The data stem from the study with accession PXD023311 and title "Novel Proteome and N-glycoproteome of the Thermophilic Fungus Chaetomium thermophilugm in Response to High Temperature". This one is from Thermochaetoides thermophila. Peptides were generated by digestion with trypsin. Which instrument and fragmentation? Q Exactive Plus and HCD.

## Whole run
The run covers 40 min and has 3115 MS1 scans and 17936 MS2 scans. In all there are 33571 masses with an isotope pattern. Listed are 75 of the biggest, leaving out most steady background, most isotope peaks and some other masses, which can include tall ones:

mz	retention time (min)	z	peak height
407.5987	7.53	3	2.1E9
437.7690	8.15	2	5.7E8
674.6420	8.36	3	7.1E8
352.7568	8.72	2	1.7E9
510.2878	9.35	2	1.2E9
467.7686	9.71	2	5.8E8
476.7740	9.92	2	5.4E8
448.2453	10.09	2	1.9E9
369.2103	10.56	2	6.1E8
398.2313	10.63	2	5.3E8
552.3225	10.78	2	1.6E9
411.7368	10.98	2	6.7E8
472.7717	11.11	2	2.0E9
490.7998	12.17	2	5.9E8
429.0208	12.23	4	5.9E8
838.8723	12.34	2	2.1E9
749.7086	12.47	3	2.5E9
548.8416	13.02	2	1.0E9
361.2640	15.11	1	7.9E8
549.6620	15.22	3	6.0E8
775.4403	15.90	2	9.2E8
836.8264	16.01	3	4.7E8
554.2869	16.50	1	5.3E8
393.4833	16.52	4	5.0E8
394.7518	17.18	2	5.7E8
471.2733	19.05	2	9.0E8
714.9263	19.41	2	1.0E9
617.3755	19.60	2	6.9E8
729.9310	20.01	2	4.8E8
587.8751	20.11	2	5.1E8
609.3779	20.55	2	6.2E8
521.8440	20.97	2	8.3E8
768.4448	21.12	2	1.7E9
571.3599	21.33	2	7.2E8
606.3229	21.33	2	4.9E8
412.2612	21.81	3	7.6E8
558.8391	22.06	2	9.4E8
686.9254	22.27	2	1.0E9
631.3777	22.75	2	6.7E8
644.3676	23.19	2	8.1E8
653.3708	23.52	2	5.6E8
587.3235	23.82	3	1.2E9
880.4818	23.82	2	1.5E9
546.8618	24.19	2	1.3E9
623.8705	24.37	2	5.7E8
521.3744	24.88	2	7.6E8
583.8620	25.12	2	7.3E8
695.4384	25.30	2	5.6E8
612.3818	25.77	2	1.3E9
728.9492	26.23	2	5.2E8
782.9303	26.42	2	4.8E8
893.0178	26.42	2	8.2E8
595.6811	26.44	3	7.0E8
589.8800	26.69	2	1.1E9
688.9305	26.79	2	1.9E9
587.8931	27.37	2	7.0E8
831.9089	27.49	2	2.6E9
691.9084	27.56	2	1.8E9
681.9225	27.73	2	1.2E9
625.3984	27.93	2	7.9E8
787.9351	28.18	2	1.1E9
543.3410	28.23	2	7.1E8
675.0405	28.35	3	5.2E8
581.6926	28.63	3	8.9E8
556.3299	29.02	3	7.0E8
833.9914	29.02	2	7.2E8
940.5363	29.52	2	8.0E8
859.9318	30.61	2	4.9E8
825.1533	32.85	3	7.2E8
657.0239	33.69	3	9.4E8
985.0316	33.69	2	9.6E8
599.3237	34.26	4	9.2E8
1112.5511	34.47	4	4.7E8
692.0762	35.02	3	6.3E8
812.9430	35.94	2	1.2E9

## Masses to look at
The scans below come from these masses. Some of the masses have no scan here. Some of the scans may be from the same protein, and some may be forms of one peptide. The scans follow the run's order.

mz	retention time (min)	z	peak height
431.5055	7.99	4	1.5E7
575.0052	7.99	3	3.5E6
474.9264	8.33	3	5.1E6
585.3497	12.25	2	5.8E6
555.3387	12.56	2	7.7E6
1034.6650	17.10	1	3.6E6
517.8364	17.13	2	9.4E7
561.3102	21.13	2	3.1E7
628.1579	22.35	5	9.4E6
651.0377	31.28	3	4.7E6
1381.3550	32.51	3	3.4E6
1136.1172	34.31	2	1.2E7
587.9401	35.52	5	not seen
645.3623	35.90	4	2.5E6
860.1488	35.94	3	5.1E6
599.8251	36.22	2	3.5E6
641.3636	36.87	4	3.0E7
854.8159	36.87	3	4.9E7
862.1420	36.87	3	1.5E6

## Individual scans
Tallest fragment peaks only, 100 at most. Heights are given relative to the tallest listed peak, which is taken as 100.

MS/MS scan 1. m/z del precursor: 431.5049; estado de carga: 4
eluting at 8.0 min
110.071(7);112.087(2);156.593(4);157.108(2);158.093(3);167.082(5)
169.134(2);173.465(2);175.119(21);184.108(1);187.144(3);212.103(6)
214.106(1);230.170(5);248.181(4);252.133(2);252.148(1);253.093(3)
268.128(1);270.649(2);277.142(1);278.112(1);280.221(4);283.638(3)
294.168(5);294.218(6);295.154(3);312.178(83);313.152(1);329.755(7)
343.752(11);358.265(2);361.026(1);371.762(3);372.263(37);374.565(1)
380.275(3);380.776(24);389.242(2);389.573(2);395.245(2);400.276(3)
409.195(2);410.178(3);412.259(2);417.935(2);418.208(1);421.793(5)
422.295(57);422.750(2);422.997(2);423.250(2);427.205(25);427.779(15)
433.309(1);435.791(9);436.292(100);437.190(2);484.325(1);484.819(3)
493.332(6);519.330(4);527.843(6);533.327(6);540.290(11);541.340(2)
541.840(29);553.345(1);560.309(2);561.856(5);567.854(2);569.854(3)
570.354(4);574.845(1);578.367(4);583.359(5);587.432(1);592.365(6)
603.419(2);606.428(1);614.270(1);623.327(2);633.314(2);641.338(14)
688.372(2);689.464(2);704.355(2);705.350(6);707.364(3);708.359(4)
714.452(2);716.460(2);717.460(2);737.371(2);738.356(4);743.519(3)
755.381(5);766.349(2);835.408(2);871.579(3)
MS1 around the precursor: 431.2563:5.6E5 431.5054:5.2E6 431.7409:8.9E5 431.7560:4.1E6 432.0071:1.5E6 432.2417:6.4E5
Fragment annotation: 175.119 (y1 +R) | 312.178 (y2 +H) | 156.593 (y2^2) | 427.205 (y3 +D) | 214.106 (y3^2) | 540.290 (y4 +I) | 270.649 (y4^2) | 641.338 (y5 +T) | 755.381 (y6 +N) | 587.432 (b1 +(+229.16)-K(+229.16)) | 294.218 (b1^2) | 343.752 (b2^2 +V) | 743.519 (b3 +G) | 372.263 (b3^2) | 871.579 (b4 +Q) | 436.292 (b4^2) | 484.819 (b5^2 +P) | 541.840 (b6^2 +N) | 592.365 (b7^2 +T) | 157.108 (y1-18) | 158.093 (y1-17) | 294.168 (y2-18) | 295.154 (y2-17) | 409.195 (y3-18) | 410.178 (y3-17) | 623.327 (y5-18) | 737.371 (y6-18) | 738.356 (y6-17) | 835.408 (y7-17) | 418.208 (y7-17^2) | 427.779 (b4-17^2) | 533.327 (b6-17^2) | 583.359 (b7-18^2) | 184.108 (int(PN-28)) | 212.103 (int(PN)) | 253.093 (int(DH)) | 313.152 (int(PNT)) | 110.071 (imm H) | 112.087 (imm R-17) | 230.170 (intact tag)
Candidates:
  (+229.16)-K(+229.16)VGQPNTIDHR (almost certain, 99%)

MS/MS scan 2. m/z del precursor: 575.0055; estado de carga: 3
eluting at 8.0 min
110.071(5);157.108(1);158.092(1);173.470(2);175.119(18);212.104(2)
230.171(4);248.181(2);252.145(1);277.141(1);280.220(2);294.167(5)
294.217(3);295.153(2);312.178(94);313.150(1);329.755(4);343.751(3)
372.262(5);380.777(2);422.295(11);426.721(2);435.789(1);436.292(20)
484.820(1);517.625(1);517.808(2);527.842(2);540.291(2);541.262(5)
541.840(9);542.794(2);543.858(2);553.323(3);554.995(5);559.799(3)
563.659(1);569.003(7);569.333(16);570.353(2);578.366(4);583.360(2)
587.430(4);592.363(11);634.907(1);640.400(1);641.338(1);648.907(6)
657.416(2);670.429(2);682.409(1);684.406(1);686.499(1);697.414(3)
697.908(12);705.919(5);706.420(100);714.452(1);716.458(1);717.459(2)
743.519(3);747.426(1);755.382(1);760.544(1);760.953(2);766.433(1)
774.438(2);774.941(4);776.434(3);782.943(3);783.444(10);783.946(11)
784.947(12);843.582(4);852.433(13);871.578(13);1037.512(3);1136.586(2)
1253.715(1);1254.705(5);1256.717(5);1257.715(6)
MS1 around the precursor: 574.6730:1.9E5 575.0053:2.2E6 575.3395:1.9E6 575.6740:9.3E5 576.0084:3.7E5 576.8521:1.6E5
The same neutral mass as scan 1, at another charge and at about the same time. Recurring here: scan 1's b5^2, b6^2, b7^2, y1, y2, y4, y5 and y6.
Fragment annotation: 175.119 (y1 +R) | 312.178 (y2 +H) | 540.291 (y4 +ID) | 641.338 (y5 +T) | 755.382 (y6 +N) | 852.433 (y7 +P) | 426.721 (y7^2) | 1037.512 (y9 +GQ) | 1136.586 (y10 +V) | 587.430 (b1 +(+229.16)-K(+229.16)) | 294.217 (b1^2) | 686.499 (b2 +V) | 343.751 (b2^2) | 743.519 (b3 +G) | 372.262 (b3^2) | 871.578 (b4 +Q) | 436.292 (b4^2) | 484.820 (b5^2 +P) | 541.840 (b6^2 +N) | 592.363 (b7^2 +T) | 648.907 (b8^2 +I) | 706.420 (b9^2 +D) | 774.941 (b10^2 +H) | 157.108 (y1-18) | 158.092 (y1-17) | 294.167 (y2-18) | 295.153 (y2-17) | 583.360 (b7-18^2) | 640.400 (b8-17^2) | 697.414 (b9-18^2) | 697.908 (b9-17^2) | 766.433 (b10-17^2) | 843.582 (a4) | 569.003 (parent-18^3) | 569.333 (parent-17^3) | 212.104 (int(PN)) | 313.150 (int(PNT)) | 541.262 (int(PNTID)) | 110.071 (imm H) | 230.171 (intact tag)
Candidates:
  (+229.16)-K(+229.16)VGQPNTIDHR (almost certain, 99%)

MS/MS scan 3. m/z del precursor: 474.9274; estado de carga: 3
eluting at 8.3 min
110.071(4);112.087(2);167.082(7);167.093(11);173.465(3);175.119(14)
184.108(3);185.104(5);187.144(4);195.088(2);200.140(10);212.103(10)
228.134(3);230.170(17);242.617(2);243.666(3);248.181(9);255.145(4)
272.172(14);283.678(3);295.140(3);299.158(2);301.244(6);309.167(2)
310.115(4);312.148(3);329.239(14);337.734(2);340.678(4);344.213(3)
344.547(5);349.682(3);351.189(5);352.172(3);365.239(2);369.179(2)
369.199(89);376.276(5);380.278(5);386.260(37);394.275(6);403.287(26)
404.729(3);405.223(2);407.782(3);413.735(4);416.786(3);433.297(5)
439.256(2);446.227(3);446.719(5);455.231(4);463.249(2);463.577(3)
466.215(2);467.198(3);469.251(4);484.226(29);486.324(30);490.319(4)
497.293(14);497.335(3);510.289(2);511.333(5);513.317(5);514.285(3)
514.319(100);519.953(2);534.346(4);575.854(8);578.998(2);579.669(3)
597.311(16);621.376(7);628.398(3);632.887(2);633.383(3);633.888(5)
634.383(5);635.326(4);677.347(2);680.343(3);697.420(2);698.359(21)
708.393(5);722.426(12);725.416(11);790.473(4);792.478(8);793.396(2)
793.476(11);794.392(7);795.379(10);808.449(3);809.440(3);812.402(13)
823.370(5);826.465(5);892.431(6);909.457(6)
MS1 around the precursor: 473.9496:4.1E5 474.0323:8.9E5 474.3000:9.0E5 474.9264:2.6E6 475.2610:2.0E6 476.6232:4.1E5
Fragment annotation: 175.119 (y1 +R) | 369.199 (y2 +H(+57.02)) | 185.104 (y2^2) | 484.226 (y3 +D) | 242.617 (y3^2) | 597.311 (y4 +I) | 299.158 (y4^2) | 698.359 (y5 +T) | 349.682 (y5^2) | 812.402 (y6 +N) | 909.457 (y7 +P) | 455.231 (y7^2) | 329.239 (b1 +(+229.16)-V) | 386.260 (b2 +G) | 514.319 (b3 +Q) | 725.416 (b5 +PN) | 826.465 (b6 +T) | 351.189 (y2-18) | 352.172 (y2-17) | 466.215 (y3-18) | 467.198 (y3-17) | 680.343 (y5-18) | 340.678 (y5-18^2) | 794.392 (y6-18) | 795.379 (y6-17) | 892.431 (y7-17) | 446.227 (y7-18^2) | 446.719 (y7-17^2) | 497.293 (b3-17) | 708.393 (b5-17) | 808.449 (b6-18) | 809.440 (b6-17) | 301.244 (a1) | 486.324 (a3) | 697.420 (a5) | 469.251 (parent-17^3) | 184.108 (int(PN-28)) | 212.103 (int(PN)) | 310.115 (int(DH(+57.02))) | 110.071 (imm H) | 112.087 (imm R-17) | 230.170 (intact tag)
Candidates:
  (+229.16)-VGQPNTIDH(+57.02)R (highly likely, 90%)

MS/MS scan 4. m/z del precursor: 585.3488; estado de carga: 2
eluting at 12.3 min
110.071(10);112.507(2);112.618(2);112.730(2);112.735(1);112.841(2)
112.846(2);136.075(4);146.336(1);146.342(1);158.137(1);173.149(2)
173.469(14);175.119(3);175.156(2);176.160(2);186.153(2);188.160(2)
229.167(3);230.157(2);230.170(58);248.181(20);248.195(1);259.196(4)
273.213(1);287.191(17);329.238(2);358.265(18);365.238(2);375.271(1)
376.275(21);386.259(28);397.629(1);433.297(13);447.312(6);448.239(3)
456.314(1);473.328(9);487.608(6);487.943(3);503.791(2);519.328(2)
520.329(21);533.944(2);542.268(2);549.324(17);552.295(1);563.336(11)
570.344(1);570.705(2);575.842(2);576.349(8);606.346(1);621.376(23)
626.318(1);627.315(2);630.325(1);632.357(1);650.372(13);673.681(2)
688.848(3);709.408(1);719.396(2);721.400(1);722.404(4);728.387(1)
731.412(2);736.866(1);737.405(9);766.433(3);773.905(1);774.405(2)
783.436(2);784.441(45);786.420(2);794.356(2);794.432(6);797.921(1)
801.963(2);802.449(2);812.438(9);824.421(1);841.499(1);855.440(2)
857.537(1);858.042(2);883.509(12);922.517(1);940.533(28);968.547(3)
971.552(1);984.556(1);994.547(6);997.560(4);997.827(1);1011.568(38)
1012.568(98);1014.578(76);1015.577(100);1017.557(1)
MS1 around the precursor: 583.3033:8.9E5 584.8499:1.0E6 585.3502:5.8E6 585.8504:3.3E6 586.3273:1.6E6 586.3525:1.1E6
Fragment annotation: 376.275 (y1 +K(+229.16)) | 433.297 (y2 +G) | 520.329 (y3 +S) | 621.376 (y4 +T) | 784.441 (y5 +Y) | 883.509 (y6 +V) | 287.191 (b1 +(+229.16)-G) | 386.259 (b2 +V) | 549.324 (b3 +Y) | 650.372 (b4 +T) | 737.405 (b5 +S) | 794.432 (b6 +G) | 766.433 (y5-18) | 632.357 (b4-18) | 719.396 (b5-18) | 259.196 (a1) | 358.265 (a2) | 709.408 (a5) | 576.349 (parent-18^2) | 136.075 (imm Y) | 230.170 (intact tag)
Candidates:
  (+229.16)-GVYTSGK(+229.16) (almost certain, 99%)

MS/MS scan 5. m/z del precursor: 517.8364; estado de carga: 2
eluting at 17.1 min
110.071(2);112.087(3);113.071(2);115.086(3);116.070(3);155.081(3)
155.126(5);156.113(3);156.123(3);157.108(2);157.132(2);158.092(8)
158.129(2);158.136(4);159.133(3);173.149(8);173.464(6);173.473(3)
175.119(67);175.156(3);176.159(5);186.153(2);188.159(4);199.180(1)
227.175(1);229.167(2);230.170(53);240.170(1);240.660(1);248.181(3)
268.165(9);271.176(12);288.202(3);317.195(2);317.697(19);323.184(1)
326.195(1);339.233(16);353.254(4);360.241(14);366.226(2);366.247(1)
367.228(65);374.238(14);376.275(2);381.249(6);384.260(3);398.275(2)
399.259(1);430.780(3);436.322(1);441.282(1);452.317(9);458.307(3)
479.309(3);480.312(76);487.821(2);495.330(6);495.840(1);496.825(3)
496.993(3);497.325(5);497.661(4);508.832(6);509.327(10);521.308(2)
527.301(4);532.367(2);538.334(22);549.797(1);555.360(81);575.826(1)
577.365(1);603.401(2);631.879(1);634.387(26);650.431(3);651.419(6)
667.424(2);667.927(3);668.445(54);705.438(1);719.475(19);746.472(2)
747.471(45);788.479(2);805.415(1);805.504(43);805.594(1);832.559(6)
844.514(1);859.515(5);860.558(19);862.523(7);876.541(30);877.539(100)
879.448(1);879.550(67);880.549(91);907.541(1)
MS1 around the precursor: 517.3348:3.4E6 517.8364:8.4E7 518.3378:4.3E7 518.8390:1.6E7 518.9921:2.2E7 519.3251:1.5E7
Fragment annotation: 175.119 (y1 +R) | 288.202 (y2 +L) | 458.307 (y4 +GL) | 555.360 (y5 +P) | 668.445 (y6 +L) | 367.228 (b1 +(+229.16)-H) | 480.312 (b2 +L) | 577.365 (b3 +P) | 634.387 (b4 +G) | 317.697 (b4^2) | 747.471 (b5 +L) | 374.238 (b5^2) | 860.558 (b6 +L) | 430.780 (b6^2) | 157.108 (y1-18) | 158.092 (y1-17) | 271.176 (y2-17) | 384.260 (y3-17) | 441.282 (y4-17) | 538.334 (y5-17) | 651.419 (y6-17) | 339.233 (a1) | 452.317 (a2) | 719.475 (a5) | 832.559 (a6) | 508.832 (parent-18^2) | 509.327 (parent-17^2) | 155.081 (int(PG)) | 199.180 (int(LL-28)) | 227.175 (int(LL)) | 268.165 (int(LPG)) | 381.249 (int(LPGL)) | 110.071 (imm H) | 112.087 (imm R-17) | 230.170 (intact tag)
Candidates:
  (+229.16)-HLPGLLR (almost certain, 99%)

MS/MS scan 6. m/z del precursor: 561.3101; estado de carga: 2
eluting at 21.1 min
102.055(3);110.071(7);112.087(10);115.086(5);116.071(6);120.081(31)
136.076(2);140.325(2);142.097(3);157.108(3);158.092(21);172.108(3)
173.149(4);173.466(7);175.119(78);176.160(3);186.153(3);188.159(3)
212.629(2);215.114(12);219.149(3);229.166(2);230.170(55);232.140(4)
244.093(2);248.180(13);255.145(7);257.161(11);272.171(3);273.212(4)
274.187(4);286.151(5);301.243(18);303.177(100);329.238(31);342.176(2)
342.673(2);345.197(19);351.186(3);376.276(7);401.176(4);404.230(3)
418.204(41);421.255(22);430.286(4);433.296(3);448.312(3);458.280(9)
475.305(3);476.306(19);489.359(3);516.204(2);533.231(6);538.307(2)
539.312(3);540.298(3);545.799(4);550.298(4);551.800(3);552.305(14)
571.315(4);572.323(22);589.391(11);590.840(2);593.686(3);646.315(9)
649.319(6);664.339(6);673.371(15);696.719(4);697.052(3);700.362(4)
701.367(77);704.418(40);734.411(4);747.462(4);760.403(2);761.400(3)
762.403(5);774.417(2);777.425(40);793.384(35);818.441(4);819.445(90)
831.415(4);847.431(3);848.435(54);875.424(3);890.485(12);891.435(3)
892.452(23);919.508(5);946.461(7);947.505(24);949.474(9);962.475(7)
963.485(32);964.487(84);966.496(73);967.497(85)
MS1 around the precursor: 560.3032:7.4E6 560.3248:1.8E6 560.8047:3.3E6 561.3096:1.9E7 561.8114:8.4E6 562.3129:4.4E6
Fragment annotation: 175.119 (y1 +R) | 232.140 (y2 +G) | 303.177 (y3 +A) | 418.204 (y4 +D) | 533.231 (y5 +D) | 646.315 (y6 +L) | 793.384 (y7 +F) | 329.238 (b1 +(+229.16)-V) | 476.306 (b2 +F) | 589.391 (b3 +L) | 704.418 (b4 +D) | 819.445 (b5 +D) | 890.485 (b6 +A) | 947.505 (b7 +G) | 157.108 (y1-18) | 158.092 (y1-17) | 215.114 (y2-17) | 286.151 (y3-17) | 401.176 (y4-17) | 516.204 (y5-17) | 301.243 (a1) | 448.312 (a2) | 919.508 (a7) | 552.305 (parent-18^2) | 244.093 (int(DAG)) | 112.087 (imm R-17) | 120.081 (imm F) | 230.170 (intact tag)
Candidates:
  (+229.16)-VFLDDAGR (almost certain, 99%)

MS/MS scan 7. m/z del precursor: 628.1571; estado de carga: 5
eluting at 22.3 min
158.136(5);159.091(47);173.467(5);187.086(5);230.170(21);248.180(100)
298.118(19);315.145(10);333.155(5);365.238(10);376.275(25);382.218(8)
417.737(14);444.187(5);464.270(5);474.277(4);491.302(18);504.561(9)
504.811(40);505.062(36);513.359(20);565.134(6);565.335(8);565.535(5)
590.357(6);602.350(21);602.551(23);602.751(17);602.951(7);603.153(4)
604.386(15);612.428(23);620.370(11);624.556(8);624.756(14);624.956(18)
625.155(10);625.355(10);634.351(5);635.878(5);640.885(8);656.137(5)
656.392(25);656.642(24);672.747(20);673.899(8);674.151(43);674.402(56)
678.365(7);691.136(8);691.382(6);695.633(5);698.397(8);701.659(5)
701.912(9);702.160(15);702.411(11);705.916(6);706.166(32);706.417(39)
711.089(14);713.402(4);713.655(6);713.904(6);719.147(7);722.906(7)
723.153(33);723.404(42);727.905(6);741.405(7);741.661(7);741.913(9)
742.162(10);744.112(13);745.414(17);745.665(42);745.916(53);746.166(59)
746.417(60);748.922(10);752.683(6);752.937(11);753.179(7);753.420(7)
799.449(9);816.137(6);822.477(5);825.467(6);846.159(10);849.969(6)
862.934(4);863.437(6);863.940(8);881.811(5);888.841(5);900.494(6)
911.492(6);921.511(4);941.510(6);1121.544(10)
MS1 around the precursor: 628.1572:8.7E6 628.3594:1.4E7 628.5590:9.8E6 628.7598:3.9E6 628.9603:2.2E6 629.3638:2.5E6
Fragment annotation: none
Candidates: no reliable match

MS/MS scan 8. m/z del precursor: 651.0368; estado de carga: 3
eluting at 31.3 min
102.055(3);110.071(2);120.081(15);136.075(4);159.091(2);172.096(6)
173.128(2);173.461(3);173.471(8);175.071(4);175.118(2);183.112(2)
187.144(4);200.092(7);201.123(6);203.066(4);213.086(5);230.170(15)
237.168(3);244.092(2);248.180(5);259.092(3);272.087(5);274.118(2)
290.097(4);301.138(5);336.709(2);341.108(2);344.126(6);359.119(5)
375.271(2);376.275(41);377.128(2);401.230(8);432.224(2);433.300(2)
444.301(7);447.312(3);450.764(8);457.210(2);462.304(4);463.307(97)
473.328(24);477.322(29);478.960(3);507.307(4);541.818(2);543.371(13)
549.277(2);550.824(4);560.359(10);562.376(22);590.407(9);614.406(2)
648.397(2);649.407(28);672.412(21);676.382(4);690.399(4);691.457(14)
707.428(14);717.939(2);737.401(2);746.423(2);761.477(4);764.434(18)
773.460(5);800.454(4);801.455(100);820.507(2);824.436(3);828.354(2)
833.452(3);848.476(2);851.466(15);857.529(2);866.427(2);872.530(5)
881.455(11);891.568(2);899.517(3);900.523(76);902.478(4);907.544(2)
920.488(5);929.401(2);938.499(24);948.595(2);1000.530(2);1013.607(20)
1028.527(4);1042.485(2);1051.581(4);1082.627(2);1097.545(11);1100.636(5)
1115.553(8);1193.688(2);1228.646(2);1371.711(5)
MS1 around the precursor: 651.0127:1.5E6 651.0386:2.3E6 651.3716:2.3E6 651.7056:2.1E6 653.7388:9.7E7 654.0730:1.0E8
Fragment annotation: 376.275 (y1 +K(+229.16)) | 463.307 (y2 +S) | 562.376 (y3 +V) | 649.407 (y4 +S) | 764.434 (y5 +D) | 851.466 (y6 +S) | 938.499 (y7 +S) | 1051.581 (y8 +L) | 444.301 (b2 +(+229.16)-TI) | 543.371 (b3 +V) | 672.412 (b4 +E) | 801.455 (b5 +E) | 900.523 (b6 +V) | 1013.607 (b7 +L) | 1100.636 (b8 +S) | 746.423 (y5-18) | 833.452 (y6-18) | 920.488 (y7-18) | 1082.627 (b8-18) | 1371.711 (b11-18) | 773.460 (a5) | 872.530 (a6) | 173.128 (int(LS-28)) | 175.071 (int(SS)) | 183.112 (int(LS-18)) | 201.123 (int(LS)) | 203.066 (int(SD)) | 259.092 (int(EE)) | 272.087 (int(SSD-18)) | 290.097 (int(SSD)) | 377.128 (int(SSDS)) | 102.055 (imm E) | 230.170 (intact tag)
Candidates:
  (+229.16)-TIVEEVLSSDSVSK(+229.16) (almost certain, 99%)

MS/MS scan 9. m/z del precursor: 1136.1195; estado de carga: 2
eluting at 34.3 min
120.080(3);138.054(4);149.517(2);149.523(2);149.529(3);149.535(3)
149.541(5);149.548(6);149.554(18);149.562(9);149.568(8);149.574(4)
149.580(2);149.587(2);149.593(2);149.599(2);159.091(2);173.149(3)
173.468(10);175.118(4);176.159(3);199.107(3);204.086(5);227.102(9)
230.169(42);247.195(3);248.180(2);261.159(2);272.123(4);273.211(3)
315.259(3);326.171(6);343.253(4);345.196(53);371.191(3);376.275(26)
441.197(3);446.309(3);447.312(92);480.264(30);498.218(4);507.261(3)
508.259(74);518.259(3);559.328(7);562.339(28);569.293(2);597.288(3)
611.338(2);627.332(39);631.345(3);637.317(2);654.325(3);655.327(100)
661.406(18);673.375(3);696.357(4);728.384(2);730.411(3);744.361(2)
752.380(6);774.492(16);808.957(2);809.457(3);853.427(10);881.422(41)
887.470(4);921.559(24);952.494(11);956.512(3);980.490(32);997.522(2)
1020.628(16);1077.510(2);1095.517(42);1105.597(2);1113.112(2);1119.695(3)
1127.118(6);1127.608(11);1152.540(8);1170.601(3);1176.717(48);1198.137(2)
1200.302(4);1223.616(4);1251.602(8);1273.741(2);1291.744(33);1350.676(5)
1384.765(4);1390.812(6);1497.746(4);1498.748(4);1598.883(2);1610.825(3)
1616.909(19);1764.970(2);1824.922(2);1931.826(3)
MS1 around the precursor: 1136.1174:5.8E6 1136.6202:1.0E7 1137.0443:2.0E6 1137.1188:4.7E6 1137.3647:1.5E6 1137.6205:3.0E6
Fragment annotation: 376.275 (y1 +K(+229.16)) | 447.312 (y2 +A) | 562.339 (y3 +D) | 661.406 (y4 +V) | 774.492 (y5 +L) | 921.559 (y6 +F) | 1020.628 (y7 +V) | 1119.695 (y8 +V) | 1176.717 (y9 +G) | 1291.744 (y10 +N(+0.98)) | 1390.812 (y11 +V) | 1616.909 (y13 +PE) | 808.957 (y13^2) | 345.196 (b1 +(+229.16)-D) | 508.259 (b2 +Y) | 655.327 (b3 +F) | 752.380 (b4 +P) | 881.422 (b5 +E) | 980.490 (b6 +V) | 1095.517 (b7 +N(+0.98)) | 1152.540 (b8 +G) | 1251.602 (b9 +V) | 1350.676 (b10 +V) | 1497.746 (b11 +F) | 1610.825 (b12 +L) | 1824.922 (b14 +VD) | 1273.741 (y10-18) | 1598.883 (y13-18) | 637.317 (b3-18) | 1077.510 (b7-18) | 480.264 (a2) | 627.332 (a3) | 853.427 (a5) | 952.494 (a6) | 1223.616 (a9) | 1127.118 (parent-18^2) | 1127.608 (parent-17^2) | 199.107 (int(PE-28)) | 227.102 (int(PE)) | 261.159 (int(FL)) | 272.123 (int(VN(+0.98)G)) | 326.171 (int(PEV)) | 371.191 (int(VN(+0.98)GV)) | 441.197 (int(PEVN(+0.98))) | 498.218 (int(PEVN(+0.98)G)) | 597.288 (int(PEVN(+0.98)GV)) | 120.080 (imm F) | 230.169 (intact tag) | 809.457 (y13^2+i) | 1498.748 (b11+i)
Candidates:
  (+229.16)-DYFPEVN(+0.98)GVVFLVDAK(+229.16) (almost certain, 99%)

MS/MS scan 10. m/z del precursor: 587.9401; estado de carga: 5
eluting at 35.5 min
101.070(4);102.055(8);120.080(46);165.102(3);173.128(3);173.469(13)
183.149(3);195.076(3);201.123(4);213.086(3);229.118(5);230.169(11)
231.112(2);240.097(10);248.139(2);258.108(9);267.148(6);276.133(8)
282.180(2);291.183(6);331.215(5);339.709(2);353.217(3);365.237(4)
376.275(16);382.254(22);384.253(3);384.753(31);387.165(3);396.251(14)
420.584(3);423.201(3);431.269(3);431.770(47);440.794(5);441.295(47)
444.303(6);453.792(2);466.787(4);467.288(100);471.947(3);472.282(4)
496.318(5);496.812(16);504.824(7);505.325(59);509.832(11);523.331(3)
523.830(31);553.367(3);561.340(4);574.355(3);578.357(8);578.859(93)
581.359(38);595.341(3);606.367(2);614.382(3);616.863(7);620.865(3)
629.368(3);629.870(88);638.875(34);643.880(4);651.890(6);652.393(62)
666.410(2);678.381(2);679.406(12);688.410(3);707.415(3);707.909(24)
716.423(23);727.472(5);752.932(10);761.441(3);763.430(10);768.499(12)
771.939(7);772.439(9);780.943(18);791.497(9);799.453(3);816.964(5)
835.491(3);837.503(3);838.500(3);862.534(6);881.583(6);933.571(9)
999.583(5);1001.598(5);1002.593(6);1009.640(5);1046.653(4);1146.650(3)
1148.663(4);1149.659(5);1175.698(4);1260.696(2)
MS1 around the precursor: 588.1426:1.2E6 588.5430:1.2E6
Fragment annotation: none
Candidates: unidentified

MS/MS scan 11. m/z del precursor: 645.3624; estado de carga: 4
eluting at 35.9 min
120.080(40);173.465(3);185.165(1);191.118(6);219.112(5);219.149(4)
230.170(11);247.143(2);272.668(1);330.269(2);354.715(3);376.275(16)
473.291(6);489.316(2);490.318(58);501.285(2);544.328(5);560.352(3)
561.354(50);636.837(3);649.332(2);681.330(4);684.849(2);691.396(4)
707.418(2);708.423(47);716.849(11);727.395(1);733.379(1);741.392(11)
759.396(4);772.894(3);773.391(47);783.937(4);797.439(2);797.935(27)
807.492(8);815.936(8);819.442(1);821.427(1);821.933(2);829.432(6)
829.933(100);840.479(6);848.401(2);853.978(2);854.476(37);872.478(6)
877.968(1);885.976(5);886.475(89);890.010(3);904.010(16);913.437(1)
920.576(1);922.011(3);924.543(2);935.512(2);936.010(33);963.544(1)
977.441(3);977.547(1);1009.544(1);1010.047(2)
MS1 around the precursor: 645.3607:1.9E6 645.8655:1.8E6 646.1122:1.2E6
Fragment annotation: 376.275 (y1 +K(+229.16)) | 490.318 (y2 +N) | 561.354 (y3 +A) | 708.423 (y4 +F) | 354.715 (y4^2) | 807.492 (y5 +V) | 920.576 (y6 +L) | 733.379 (b4) | 848.401 (b5 +D) | 977.441 (b6 +E) | 681.330 (b9^2 +LRD) | 716.849 (b10^2 +A) | 773.391 (b11^2 +L) | 829.933 (b12^2 +L) | 886.475 (b13^2 +L) | 936.010 (b14^2 +V) | 1009.544 (b15^2 +F) | 473.291 (y2-17) | 544.328 (y3-17) | 272.668 (y3-17^2) | 691.396 (y4-17) | 821.427 (b12-17^2) | 877.968 (b13-17^2) | 191.118 (int(FA-28)) | 219.112 (int(FA)) | 219.149 (int(VF-28)) | 247.143 (int(VF)) | 120.080 (imm F) | 230.170 (intact tag) | 821.933 (b12-17^2+i) | 1010.047 (b15^2+i)
Candidates:
  (+229.16)-M(+15.99)LNEDELRDALLLVFANK(+229.16) (almost certain, 99%)

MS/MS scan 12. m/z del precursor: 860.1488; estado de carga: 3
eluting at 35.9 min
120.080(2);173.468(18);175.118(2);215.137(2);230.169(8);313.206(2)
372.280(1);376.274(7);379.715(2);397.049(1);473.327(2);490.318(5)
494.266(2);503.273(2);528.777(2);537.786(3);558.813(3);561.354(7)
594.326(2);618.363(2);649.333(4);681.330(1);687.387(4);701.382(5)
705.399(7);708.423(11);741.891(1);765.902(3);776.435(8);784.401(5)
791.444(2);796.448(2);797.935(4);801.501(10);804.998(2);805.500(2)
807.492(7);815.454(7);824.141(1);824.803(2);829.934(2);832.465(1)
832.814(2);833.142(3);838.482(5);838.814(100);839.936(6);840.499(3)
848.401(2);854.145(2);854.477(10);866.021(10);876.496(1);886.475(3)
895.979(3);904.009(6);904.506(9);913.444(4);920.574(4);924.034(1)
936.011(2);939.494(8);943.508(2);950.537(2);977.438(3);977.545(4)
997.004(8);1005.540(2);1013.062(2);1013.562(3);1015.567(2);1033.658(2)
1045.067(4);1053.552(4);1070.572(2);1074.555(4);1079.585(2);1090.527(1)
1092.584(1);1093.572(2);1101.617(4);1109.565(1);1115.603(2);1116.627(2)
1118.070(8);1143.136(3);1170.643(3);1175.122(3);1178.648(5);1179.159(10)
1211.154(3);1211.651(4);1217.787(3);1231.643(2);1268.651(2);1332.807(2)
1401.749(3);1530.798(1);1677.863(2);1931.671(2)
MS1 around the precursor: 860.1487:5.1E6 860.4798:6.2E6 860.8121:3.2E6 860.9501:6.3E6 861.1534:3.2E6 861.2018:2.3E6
Same neutral mass as scan 11, in a different charge state and at about the same time. The peaks in common include scan 11's b13^2, b14^2, y1, y2, y3, y4, y5 and y6.
Fragment annotation: 376.274 (y1 +K(+229.16)) | 490.318 (y2 +N) | 561.354 (y3 +A) | 708.423 (y4 +F) | 807.492 (y5 +V) | 920.574 (y6 +L) | 1033.658 (y7 +L) | 1217.787 (y9 +AL) | 1332.807 (y10 +D) | 801.501 (y12^2 +LR) | 866.021 (y13^2 +E) | 1101.617 (y17^2) | 848.401 (b5) | 977.438 (b6 +E) | 1090.527 (b7 +L) | 681.330 (b9^2 +RD) | 829.934 (b12^2 +ALL) | 886.475 (b13^2 +L) | 936.011 (b14^2 +V) | 1045.067 (b16^2 +FA) | 784.401 (b5-64) | 913.444 (b6-64) | 1093.572 (b17-17^2) | 838.814 (parent-64^3) | 854.145 (parent-18^3) | 854.477 (parent-17^3) | 120.080 (imm F) | 230.169 (intact tag)
Candidates:
  (+229.16)-M(+15.99)LNEDELRDALLLVFANK(+229.16) (almost certain, 99%)

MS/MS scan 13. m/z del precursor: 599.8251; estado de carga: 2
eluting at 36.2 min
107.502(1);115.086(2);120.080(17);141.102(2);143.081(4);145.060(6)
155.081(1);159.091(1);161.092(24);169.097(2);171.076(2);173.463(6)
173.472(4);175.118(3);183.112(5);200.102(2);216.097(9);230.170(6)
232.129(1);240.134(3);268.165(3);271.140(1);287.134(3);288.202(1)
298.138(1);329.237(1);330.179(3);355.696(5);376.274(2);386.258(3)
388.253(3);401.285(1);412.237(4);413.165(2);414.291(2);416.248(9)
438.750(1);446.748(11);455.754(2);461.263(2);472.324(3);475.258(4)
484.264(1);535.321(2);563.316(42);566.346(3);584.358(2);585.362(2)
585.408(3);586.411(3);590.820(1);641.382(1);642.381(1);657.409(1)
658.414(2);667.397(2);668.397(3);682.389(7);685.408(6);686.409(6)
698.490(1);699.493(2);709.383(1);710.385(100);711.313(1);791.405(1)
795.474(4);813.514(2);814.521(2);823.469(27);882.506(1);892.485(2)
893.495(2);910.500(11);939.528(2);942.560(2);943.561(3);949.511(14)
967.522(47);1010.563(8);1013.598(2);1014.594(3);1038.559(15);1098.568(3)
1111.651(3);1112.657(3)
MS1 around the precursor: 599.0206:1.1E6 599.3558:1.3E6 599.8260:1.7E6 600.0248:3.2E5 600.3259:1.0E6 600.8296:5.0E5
Fragment annotation: 161.092 (y2 +AA) | 232.129 (y3 +A) | 416.248 (b1 +(+229.16)-W) | 563.316 (b2 +F) | 710.385 (b3 +F) | 823.469 (b4 +I) | 910.500 (b5 +S) | 967.522 (b6 +G) | 1038.559 (b7 +A) | 143.081 (y2-18) | 271.140 (y4-18) | 892.485 (b5-18) | 949.511 (b6-18) | 388.253 (a1) | 535.321 (a2) | 682.389 (a3) | 795.474 (a4) | 882.506 (a5) | 939.528 (a6) | 1010.563 (a7) | 590.820 (parent-18^2) | 145.060 (int(SG)) | 200.102 (int(GAA)) | 216.097 (int(SGA)) | 287.134 (int(SGAA)) | 120.080 (imm F) | 159.091 (imm W) | 230.170 (intact tag) | 893.495 (b5-18+i)
Candidates:
  (+229.16)-WFFISGAAA (almost certain, 99%)
Further peaks fit a co-eluting peptide: (+229.16)-VGPTTPAEDLLALLR, charge 3, m/z 599.02; its peaks: 175.118 (y1) | 288.202 (y2) | 386.258 (b2) | 401.285 (y3) | 472.324 (y4) | 584.358 (b4) | 585.408 (y5) | 685.408 (b5) | 698.490 (y6) | 813.514 (y7) | 942.560 (y8) | 1013.598 (y9)

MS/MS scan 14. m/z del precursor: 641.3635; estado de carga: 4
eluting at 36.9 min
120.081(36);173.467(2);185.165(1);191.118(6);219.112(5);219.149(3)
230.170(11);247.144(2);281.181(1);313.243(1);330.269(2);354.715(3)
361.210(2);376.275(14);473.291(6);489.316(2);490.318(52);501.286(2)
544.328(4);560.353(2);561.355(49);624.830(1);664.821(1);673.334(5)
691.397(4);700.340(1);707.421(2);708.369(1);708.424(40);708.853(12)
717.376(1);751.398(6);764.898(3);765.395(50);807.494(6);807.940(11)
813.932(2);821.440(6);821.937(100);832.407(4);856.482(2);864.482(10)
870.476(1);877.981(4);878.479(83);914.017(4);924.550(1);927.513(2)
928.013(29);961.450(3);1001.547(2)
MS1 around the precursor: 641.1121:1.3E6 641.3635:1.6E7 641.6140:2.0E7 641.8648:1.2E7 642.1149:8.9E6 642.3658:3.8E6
Against scan 11, the neutral mass is about 16.00 Da lighter. Shared peaks include scan 11's y1, y2, y3, y4, y4^2 and y5. Moved by the same mass, divided by the ion's charge: that scan's b4 to 717.376, b5 to 832.407, b6 to 961.450, b9^2 to 673.334, b10^2 to 708.853.
Fragment annotation: 376.275 (y1 +K(+229.16)) | 490.318 (y2 +N) | 561.355 (y3 +A) | 281.181 (y3^2) | 708.424 (y4 +F) | 354.715 (y4^2) | 807.494 (y5 +V) | 361.210 (b1 +(+229.16)-M) | 717.376 (b4 +LNE) | 832.407 (b5 +D) | 961.450 (b6 +E) | 673.334 (b9^2 +LRD) | 708.853 (b10^2 +A) | 765.395 (b11^2 +L) | 821.937 (b12^2 +L) | 878.479 (b13^2 +L) | 928.013 (b14^2 +V) | 1001.547 (b15^2 +F) | 473.291 (y2-17) | 544.328 (y3-17) | 691.397 (y4-17) | 664.821 (b9-17^2) | 191.118 (int(FA-28)) | 219.112 (int(FA)) | 219.149 (int(VF-28)) | 247.144 (int(VF)) | 120.081 (imm F) | 230.170 (intact tag)
Candidates:
  (+229.16)-MLNEDELRDALLLVFANK(+229.16) (almost certain, 99%)

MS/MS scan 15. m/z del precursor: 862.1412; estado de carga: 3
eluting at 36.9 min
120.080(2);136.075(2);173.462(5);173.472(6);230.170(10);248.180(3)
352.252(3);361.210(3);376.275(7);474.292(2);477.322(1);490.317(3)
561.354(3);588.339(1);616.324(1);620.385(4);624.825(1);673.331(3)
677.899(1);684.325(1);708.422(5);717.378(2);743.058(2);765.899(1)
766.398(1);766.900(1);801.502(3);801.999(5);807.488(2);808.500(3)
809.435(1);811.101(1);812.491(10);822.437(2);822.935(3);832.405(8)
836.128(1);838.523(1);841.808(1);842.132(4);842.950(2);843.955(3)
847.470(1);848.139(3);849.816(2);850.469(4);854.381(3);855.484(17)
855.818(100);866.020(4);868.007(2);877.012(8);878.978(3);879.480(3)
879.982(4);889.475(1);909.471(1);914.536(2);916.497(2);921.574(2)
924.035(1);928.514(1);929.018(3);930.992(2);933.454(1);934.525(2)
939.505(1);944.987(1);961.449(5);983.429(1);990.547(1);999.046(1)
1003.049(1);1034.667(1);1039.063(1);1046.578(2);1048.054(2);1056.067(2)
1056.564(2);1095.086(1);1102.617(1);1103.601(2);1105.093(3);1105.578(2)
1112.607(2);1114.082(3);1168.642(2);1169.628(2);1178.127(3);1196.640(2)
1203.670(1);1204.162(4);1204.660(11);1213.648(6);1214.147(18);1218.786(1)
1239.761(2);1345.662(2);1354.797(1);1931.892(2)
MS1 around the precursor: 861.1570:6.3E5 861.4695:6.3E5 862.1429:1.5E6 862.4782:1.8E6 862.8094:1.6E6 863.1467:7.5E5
Fragment annotation: none
Candidates: no reliable match

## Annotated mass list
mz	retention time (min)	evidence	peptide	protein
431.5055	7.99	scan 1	(+229.16)-K(+229.16)VGQPNTIDHR	Inorganic pyrophosphatase (G0SBP3)
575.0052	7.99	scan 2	(+229.16)-K(+229.16)VGQPNTIDHR	Inorganic pyrophosphatase (G0SBP3)
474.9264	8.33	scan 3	(+229.16)-VGQPNTIDH(+57.02)R	Inorganic pyrophosphatase (G0SBP3)
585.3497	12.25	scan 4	(+229.16)-GVYTSGK(+229.16)	DNA replication licensing factor MCM4 (G0SCG6)
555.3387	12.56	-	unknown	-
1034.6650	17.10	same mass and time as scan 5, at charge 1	(+229.16)-HLPGLLR	Inorganic pyrophosphatase (G0SBP3)
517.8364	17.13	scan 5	(+229.16)-HLPGLLR	Inorganic pyrophosphatase (G0SBP3)
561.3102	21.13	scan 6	(+229.16)-VFLDDAGR	DNA replication licensing factor MCM4 (G0SCG6)
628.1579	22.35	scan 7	unknown	-
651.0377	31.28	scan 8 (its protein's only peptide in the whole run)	(+229.16)-TIVEEVLSSDSVSK(+229.16)	Fcf2 pre-rRNA processing C-terminal domain-containing protein (G0S4E3) (rests on one peptide)
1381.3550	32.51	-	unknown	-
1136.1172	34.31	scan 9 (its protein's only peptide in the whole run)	(+229.16)-DYFPEVN(+0.98)GVVFLVDAK(+229.16)	Small COPII coat GTPase SAR1 (G0S5B2) (rests on one peptide)
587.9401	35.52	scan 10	unknown	-
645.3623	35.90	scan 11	(+229.16)-M(+15.99)LNEDELRDALLLVFANK(+229.16)	ADP-ribosylation factor (G0SCQ5)
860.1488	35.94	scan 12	(+229.16)-M(+15.99)LNEDELRDALLLVFANK(+229.16)	ADP-ribosylation factor (G0SCQ5)
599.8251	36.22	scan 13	(+229.16)-WFFISGAAA	Inorganic pyrophosphatase (G0SBP3)
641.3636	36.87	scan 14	(+229.16)-MLNEDELRDALLLVFANK(+229.16)	ADP-ribosylation factor (G0SCQ5)
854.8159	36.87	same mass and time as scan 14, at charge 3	(+229.16)-MLNEDELRDALLLVFANK(+229.16)	ADP-ribosylation factor (G0SCQ5)
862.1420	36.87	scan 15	unknown	-

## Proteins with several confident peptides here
- Scans 1, 2, 3, 5 and 13: 4 peptides of Inorganic pyrophosphatase (CTHT_0054290, G0SBP3, Chaetomium thermophilum). These scans cover residues 105-115, 276-282 and 378-386 of its 386 residues.
- Scans 4 and 6: 2 peptides of DNA replication licensing factor MCM4 (CTHT_0057150, G0SCG6, Chaetomium thermophilum). These scans cover residues 151-158 and 667-673 of its 1017 residues.